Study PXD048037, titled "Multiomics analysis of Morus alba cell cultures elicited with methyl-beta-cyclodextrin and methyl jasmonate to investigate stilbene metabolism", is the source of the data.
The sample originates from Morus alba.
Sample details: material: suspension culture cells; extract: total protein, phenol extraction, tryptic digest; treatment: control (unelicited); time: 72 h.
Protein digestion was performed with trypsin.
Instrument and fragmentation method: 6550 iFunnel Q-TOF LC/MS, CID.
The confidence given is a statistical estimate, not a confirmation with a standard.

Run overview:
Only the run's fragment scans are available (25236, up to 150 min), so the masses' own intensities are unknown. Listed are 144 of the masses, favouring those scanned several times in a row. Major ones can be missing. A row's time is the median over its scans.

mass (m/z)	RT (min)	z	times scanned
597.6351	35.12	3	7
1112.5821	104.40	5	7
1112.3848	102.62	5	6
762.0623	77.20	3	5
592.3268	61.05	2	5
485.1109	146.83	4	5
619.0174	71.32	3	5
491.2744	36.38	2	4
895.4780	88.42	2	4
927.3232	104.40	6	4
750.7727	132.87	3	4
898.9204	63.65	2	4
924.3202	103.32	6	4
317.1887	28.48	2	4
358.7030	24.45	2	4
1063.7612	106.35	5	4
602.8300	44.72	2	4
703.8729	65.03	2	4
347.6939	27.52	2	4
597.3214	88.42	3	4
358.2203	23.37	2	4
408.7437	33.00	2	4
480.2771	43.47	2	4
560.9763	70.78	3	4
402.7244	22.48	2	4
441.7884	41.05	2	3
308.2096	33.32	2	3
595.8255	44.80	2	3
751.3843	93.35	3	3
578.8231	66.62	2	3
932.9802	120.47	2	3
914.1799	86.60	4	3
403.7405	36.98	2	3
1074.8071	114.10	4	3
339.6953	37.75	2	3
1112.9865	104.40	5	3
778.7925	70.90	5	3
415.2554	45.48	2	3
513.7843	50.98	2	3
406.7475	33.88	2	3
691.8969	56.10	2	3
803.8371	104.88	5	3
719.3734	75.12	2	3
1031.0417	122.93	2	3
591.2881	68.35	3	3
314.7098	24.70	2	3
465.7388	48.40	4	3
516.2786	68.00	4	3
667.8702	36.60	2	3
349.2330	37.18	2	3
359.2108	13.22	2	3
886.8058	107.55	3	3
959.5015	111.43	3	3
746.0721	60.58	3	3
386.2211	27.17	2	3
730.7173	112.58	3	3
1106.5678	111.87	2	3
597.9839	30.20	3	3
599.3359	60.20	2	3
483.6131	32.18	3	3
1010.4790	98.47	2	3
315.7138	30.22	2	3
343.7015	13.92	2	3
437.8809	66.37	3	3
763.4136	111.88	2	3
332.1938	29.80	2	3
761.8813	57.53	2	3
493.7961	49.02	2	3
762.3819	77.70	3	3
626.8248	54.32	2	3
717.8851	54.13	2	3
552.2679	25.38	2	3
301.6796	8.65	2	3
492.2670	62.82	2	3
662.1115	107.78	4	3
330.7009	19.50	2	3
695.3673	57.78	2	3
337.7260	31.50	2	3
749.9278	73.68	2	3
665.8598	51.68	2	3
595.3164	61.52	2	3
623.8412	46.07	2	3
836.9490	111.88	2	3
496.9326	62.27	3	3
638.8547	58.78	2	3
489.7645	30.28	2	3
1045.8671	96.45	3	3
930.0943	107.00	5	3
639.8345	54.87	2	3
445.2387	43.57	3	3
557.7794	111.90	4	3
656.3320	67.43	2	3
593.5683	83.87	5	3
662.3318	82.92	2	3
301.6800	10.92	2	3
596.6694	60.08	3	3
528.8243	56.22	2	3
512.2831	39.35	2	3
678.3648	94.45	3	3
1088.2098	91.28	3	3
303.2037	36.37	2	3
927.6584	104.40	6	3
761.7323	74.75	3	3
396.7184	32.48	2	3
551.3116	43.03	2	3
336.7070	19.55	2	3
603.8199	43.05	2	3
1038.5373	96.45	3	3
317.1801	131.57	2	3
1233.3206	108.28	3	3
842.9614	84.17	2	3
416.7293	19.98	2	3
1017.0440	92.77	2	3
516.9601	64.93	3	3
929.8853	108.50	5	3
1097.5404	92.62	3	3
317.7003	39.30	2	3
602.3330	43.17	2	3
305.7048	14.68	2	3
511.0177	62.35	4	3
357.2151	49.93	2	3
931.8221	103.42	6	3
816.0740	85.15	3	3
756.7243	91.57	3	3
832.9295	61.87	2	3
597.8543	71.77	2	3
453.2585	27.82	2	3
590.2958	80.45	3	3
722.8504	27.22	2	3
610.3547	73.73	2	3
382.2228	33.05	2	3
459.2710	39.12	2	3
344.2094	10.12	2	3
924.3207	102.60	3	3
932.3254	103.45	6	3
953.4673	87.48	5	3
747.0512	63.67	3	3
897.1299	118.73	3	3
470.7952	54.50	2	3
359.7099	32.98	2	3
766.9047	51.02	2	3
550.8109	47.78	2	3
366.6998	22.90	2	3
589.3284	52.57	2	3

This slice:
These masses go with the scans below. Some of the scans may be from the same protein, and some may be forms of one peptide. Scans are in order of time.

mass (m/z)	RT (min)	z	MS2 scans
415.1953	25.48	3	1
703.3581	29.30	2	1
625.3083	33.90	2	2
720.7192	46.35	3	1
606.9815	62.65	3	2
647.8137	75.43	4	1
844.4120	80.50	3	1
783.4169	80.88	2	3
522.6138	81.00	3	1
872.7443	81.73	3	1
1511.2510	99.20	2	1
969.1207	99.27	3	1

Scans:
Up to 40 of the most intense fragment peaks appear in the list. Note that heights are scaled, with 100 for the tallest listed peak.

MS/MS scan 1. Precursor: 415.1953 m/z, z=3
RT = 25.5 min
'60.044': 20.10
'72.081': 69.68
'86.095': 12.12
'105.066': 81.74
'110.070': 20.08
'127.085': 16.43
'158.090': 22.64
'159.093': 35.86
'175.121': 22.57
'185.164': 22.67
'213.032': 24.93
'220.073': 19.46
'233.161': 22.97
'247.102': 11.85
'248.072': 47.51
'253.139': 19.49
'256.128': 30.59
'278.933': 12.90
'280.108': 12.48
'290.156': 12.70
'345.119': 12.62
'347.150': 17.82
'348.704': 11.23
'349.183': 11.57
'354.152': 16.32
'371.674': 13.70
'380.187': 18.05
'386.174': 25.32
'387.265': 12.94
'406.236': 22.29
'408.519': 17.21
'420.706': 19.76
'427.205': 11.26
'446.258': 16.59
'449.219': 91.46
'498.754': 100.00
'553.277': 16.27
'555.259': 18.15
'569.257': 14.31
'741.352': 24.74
Labelled peaks:
- y1 +R, 175.121
- y3 +HD, 427.205
- y4 +Q, 555.259
- y5 +W, 741.352
- y6++ +V, 420.706
- y7++ +G, 449.219
- y8++ +V, 498.754
- b2 +SC[+57.0215], 248.072
- y1-NH3, 158.090
- a1, 60.044
- a2, 220.073
- immonium V, 72.081
- immonium H, 110.070
- immonium W, 159.093
ID: SC[+57.0215]VGVWQHDR [firm, 99%]
Protein: Heat shock 70 kDa protein 4 (L484_026318, W9R8D4, Morus notabilis)

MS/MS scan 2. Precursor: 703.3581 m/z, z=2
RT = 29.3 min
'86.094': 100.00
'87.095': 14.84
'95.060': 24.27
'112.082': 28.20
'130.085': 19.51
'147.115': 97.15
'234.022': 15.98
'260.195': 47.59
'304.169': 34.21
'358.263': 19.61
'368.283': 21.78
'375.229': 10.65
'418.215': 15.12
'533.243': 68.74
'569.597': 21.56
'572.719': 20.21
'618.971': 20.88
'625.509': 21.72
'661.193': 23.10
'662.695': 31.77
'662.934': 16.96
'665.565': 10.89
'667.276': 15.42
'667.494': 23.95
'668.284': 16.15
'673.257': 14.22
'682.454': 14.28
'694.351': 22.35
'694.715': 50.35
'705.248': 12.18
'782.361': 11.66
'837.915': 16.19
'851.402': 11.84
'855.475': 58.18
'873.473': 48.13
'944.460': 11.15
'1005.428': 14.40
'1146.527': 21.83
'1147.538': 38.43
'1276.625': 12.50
Labelled peaks:
- y1 +K, 147.115
- y2 +I, 260.195
- y3 +D, 375.229
- y8, 873.473
- b3 +RFN, 418.215
- b4 +D, 533.243
- b8, 944.460
- b10 +SD, 1146.527
- y1-NH3, 130.085
- p-H2O++, 694.351
- immonium L/I, 86.094
ID: RFNDPSVQSDIK [firm, 99%]
Protein: Heat shock 70 kDa protein 4 (L484_026318, W9R8D4, Morus notabilis)

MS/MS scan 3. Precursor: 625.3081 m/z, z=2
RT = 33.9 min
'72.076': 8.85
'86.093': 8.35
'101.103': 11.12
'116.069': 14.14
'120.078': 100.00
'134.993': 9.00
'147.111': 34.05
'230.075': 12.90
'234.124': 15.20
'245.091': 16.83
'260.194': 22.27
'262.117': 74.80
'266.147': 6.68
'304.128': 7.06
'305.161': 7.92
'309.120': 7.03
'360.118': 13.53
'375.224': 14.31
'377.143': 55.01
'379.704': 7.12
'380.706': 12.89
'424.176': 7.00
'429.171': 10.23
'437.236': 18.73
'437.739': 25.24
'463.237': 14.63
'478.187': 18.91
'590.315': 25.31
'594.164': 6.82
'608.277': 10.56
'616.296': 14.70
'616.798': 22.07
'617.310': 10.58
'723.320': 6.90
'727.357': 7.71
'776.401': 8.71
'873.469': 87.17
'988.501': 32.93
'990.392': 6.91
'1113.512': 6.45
Against scan 2, this peptide measures about 156.10 Da lighter. Shared peaks include that scan's y1, y2, y3 and y8. Shifted by that mass: scan 2's b3 to 262.117 (b2 here), b4 to 377.143 (b3 here).
Labelled peaks:
- y1 +K, 147.111
- y2 +I, 260.194
- y3 +D, 375.224
- y5 +QS, 590.315
- y7 +SV, 776.401
- y8 +P, 873.469
- y8++, 437.236
- y9 +D, 988.501
- b2 +FN, 262.117
- b3 +D, 377.143
- y7-H2O++, 379.704
- b2-NH3, 245.091
- b3-NH3, 360.118
- a2, 234.124
- p-H2O++, 616.296
- p-NH3++, 616.798
- internal ND, 230.075
- immonium F, 120.078
ID: FNDPSVQSDIK [firm, 99%]
Protein: Heat shock 70 kDa protein 4 (L484_026318, W9R8D4, Morus notabilis)

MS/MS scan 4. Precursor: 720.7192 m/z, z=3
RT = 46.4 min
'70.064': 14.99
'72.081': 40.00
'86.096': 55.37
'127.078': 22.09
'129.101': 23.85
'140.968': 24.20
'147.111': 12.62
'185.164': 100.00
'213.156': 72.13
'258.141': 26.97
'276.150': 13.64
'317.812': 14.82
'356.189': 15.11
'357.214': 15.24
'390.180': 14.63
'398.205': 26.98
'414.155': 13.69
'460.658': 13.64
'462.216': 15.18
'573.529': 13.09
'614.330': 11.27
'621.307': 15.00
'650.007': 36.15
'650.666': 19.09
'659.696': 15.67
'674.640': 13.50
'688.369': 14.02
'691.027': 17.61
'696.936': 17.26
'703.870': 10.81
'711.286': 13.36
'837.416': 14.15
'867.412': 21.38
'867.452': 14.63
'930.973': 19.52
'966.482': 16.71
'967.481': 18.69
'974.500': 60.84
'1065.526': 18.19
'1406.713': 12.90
Labelled peaks:
- y1 +K, 147.111
- y2 +E, 276.150
- y4 +GE, 462.216
- y7 +NYK, 867.412
- y8 +V, 966.482
- y12, 1406.713
- y12++, 703.870
- y17++, 930.973
- y18++ +S, 974.500
- b2 +VI, 213.156
- b4 +SG, 357.214
- y1-H2O, 129.101
- y2-H2O, 258.141
- a2, 185.164
- immonium P, 70.064
- immonium V, 72.081
- immonium L/I, 86.096
- y8 13C, 967.481
ID: VISGPGDKPMIVVNYKGEEK [good, 90%]
Protein: Heat shock 70 kDa protein 4 (L484_026318, W9R8D4, Morus notabilis)

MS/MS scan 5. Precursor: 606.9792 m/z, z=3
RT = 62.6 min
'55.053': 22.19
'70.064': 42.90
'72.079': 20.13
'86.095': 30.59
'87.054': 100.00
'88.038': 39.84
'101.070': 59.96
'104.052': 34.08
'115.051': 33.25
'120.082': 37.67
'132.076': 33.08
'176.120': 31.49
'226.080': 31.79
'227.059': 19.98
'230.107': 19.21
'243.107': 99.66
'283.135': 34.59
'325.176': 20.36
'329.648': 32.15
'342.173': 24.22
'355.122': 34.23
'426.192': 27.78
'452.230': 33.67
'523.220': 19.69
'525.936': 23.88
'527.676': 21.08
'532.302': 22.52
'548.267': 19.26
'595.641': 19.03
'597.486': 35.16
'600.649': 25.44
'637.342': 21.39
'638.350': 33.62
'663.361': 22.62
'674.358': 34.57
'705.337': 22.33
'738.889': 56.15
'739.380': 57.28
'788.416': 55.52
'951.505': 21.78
Labelled peaks: none made
ID: no confident match

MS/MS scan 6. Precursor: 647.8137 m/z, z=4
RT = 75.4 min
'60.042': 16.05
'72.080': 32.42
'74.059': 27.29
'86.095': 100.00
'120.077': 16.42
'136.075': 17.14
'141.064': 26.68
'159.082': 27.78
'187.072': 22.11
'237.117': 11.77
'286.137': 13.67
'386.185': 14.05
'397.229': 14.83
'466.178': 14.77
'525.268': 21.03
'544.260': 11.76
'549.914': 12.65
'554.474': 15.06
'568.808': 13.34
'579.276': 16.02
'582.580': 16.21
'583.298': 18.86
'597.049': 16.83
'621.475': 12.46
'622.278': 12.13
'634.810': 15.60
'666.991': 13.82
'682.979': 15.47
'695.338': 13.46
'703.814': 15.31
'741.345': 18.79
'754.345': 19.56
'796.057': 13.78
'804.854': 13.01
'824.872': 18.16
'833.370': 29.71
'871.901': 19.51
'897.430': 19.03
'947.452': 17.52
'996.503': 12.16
Labelled peaks:
- y5, 741.345
- y7 +GV, 897.430
- y8 +V, 996.503
- y9+++ +C[+57.0215], 386.185
- y10++ +S, 622.278
- y11++ +Y, 703.814
- y12++ +T, 754.345
- y13++ +T, 804.854
- y14++ +G, 833.370
- b2 +GE, 187.072
- b6, 525.268
- y14-NH3++, 824.872
- immonium V, 72.080
- immonium T, 74.059
- immonium L/I, 86.095
- immonium Y, 136.075
ID: GEGPAIGIDLGTTYSC[+57.0215]VGVWQHDR [good, 90%]
Protein: Heat shock 70 kDa protein 4 (L484_026318, W9R8D4, Morus notabilis)

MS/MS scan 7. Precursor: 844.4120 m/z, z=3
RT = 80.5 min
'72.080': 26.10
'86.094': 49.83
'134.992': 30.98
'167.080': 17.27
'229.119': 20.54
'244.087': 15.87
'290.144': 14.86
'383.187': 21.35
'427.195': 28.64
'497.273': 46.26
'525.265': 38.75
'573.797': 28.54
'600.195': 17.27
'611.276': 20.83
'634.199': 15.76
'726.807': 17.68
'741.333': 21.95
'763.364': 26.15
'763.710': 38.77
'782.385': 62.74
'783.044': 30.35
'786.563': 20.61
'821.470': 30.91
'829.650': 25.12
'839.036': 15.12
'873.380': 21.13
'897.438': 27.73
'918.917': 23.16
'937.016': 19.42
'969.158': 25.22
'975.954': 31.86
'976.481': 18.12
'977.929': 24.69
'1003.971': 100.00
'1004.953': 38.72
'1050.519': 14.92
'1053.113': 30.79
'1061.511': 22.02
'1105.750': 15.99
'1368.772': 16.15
Compared with scan 6, the neutral mass is about 57.01 Da lighter. Recurring here: that scan's b6, y5 and y7.
Labelled peaks:
- y2 +DR, 290.144
- y5 +WQH, 741.333
- y7 +GV, 897.438
- y16++, 918.917
- y18++ +GI, 1003.971
- y22+++, 782.385
- b6, 525.265
- a6, 497.273
- immonium V, 72.080
- immonium L/I, 86.094
ID: GEGPAIGIDLGTTYSCVGVWQHDR [tentative, 60%]
Protein: Heat shock 70 kDa protein 4 (L484_026318, W9R8D4, Morus notabilis), if the peptide is right

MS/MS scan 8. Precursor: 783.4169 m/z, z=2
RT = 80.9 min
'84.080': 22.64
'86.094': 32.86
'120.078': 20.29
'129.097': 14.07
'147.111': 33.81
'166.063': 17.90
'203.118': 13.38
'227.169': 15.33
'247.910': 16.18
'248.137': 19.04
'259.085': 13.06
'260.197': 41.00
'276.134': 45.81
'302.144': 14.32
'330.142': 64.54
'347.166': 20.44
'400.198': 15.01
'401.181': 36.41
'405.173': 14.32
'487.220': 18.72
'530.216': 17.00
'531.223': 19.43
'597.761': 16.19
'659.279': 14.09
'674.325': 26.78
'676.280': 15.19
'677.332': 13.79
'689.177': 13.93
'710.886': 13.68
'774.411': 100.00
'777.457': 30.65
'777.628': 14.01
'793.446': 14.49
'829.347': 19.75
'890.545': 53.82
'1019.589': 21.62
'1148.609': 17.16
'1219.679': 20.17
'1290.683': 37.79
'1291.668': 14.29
Labelled peaks:
- y1 +K, 147.111
- y2 +I, 260.197
- y7, 777.457
- y8 +I, 890.545
- y9 +E, 1019.589
- y10 +E, 1148.609
- y11 +A, 1219.679
- y12 +A, 1290.683
- b2 +QF, 276.134
- b3 +A, 347.166
- b6 +AEE, 676.280
- y13-NH3++, 710.886
- b3-NH3, 330.142
- b4-H2O, 400.198
- b4-NH3, 401.181
- b5-NH3, 530.216
- b6-NH3, 659.279
- a2, 248.137
- p-H2O++, 774.411
- immonium K-NH3, 84.080
- immonium L/I, 86.094
ID: QFAAEEISSMVLIK [firm, 99%]
Protein: Heat shock 70 kDa protein 4 (L484_026318, W9R8D4, Morus notabilis)

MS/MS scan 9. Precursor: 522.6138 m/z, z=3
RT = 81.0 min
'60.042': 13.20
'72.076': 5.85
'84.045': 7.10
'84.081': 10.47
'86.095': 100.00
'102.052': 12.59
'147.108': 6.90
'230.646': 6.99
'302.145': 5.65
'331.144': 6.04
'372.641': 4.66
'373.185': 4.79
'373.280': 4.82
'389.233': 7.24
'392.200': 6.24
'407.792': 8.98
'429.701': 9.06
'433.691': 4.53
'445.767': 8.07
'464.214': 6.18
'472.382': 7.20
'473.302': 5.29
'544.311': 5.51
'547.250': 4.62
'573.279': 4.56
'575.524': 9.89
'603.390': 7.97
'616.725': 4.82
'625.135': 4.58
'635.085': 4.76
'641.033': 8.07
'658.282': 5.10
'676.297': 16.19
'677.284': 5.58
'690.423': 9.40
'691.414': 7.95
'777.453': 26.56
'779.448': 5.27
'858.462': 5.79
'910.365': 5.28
Labelled peaks:
- y3 +LIK, 373.280
- y5 +MV, 603.390
- y6 +S, 690.423
- y7 +S, 777.453
- y7++, 389.233
- y8++ +I, 445.767
- b5, 547.250
- b6 +E, 676.297
- b6-H2O, 658.282
- immonium E-H2O, 84.045
- immonium K-NH3, 84.081
- immonium L/I, 86.095
ID: QFAAEEISSMVLIK [good, 90%]
Protein: Heat shock 70 kDa protein 4 (L484_026318, W9R8D4, Morus notabilis)

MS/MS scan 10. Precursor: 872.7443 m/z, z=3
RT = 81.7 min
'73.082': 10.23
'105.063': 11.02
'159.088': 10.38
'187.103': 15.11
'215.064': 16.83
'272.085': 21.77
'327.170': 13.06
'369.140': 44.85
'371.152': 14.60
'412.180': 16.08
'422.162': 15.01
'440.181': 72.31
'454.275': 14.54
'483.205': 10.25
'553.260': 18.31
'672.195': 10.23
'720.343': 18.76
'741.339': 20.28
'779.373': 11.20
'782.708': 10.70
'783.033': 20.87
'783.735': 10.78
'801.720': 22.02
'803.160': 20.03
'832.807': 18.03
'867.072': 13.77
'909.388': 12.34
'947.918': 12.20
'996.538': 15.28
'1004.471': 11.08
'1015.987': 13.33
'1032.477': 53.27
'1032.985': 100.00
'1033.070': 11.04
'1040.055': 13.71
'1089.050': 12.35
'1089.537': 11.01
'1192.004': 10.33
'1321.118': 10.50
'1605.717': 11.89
Labelled peaks:
- y5, 741.339
- y18++, 1032.477
- b2 +[+27.9949]-GE, 215.064
- b3 +G, 272.085
- b4 +P, 369.140
- b5 +A, 440.181
- b6 +I, 553.260
- b5-H2O, 422.162
- a5, 412.180
- p-NH3+++, 867.072
- y18++ 13C, 1032.985
ID: [+27.9949]-GEGPAIGIDLGTTYSC[+57.0215]VGVWQHDR [tentative, 40%]
Protein: Heat shock 70 kDa protein 4 (L484_026318, W9R8D4, Morus notabilis), if the peptide is right

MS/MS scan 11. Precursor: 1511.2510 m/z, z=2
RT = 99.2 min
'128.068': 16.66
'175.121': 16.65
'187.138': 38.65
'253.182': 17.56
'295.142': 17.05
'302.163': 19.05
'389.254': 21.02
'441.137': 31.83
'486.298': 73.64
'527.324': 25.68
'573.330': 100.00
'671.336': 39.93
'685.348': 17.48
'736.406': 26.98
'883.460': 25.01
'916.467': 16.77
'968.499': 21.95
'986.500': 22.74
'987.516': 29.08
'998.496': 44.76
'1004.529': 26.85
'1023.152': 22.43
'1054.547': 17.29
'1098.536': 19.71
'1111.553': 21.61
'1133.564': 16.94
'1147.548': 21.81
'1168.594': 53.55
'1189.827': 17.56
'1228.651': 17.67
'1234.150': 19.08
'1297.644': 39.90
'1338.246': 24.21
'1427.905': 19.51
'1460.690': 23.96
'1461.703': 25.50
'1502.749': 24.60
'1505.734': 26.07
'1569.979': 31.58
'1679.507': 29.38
Labelled peaks:
- y1 +R, 175.121
- y3 +IT, 389.254
- y4 +P, 486.298
- y5 +S, 573.330
- y6 +Y, 736.406
- y7 +F, 883.460
- y8 +D, 998.496
- y10 +GI, 1168.594
- y11 +E, 1297.644
- y12 +Y, 1460.690
- b10, 1004.529
- b11 +E, 1133.564
- b7-H2O, 671.336
- b10-H2O, 986.500
- b10-NH3, 987.516
- b12-H2O, 1228.651
- p-NH3++, 1502.749
- y12 13C, 1461.703
ID: TLSSTAQTTIEIDSLYEGIDFYSPITR [good, 90%]
Protein: Heat shock 70 kDa protein 4 (L484_026318, W9R8D4, Morus notabilis)

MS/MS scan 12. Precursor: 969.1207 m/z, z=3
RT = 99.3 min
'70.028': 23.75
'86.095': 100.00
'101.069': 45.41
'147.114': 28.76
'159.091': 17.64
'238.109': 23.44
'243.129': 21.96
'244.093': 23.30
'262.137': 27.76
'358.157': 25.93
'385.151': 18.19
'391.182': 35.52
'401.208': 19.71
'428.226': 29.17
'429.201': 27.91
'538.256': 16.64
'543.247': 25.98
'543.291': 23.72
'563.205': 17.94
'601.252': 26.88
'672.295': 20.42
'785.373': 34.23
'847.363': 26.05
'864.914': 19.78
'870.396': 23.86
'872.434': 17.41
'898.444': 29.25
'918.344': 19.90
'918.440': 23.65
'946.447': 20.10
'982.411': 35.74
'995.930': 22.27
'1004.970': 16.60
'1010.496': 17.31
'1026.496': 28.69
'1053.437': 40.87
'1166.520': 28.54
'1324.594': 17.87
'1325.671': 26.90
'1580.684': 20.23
Labelled peaks:
- y1 +K, 147.114
- y2 +D, 262.137
- y3 +E, 391.182
- y4 +F, 538.256
- y8, 982.411
- y9 +A, 1053.437
- y10 +L, 1166.520
- y14, 1580.684
- b3 +IED, 358.157
- b4 +A, 429.201
- b8, 785.373
- b9 +I, 898.444
- b10 +Q, 1026.496
- b12 +WL, 1325.671
- y17-NH3++, 995.930
- internal DGA, 244.093
- internal IQW, 428.226
- immonium L/I, 86.095
- immonium Q, 101.069
- immonium W, 159.091
ID: IEDAIDGAIQWLDGNQLAEADEFEDK [firm, 99%]
Protein: a variant or close relative of Heat shock 70 kDa protein 4 (L484_026318, W9R8D4, Morus notabilis)

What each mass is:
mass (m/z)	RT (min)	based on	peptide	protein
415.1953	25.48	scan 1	SC[+57.0215]VGVWQHDR	Heat shock 70 kDa protein 4 (W9R8D4)
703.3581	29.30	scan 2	RFNDPSVQSDIK	Heat shock 70 kDa protein 4 (W9R8D4)
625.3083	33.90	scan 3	FNDPSVQSDIK	Heat shock 70 kDa protein 4 (W9R8D4)
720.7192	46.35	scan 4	VISGPGDKPMIVVNYKGEEK	Heat shock 70 kDa protein 4 (W9R8D4)
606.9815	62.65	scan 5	unlabelled	-
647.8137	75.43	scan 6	GEGPAIGIDLGTTYSC[+57.0215]VGVWQHDR	Heat shock 70 kDa protein 4 (W9R8D4)
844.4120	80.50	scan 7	GEGPAIGIDLGTTYSCVGVWQHDR (uncertain)	Heat shock 70 kDa protein 4 (W9R8D4), if the peptide is right
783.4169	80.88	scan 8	QFAAEEISSMVLIK	Heat shock 70 kDa protein 4 (W9R8D4)
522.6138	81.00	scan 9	QFAAEEISSMVLIK	Heat shock 70 kDa protein 4 (W9R8D4)
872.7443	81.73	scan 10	[+27.9949]-GEGPAIGIDLGTTYSC[+57.0215]VGVWQHDR (only a guess)	Heat shock 70 kDa protein 4 (W9R8D4), if the peptide is right
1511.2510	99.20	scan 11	TLSSTAQTTIEIDSLYEGIDFYSPITR	Heat shock 70 kDa protein 4 (W9R8D4)
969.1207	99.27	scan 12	IEDAIDGAIQWLDGNQLAEADEFEDK	a variant or close relative of Heat shock 70 kDa protein 4 (W9R8D4)

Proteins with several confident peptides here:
- Scans 1, 2, 3, 4, 6, 8, 9, 11 and 12: 8 peptides of Heat shock 70 kDa protein 4 (L484_026318, W9R8D4, Morus notabilis) or of its close relatives. Scans 7 and 10 may belong here too.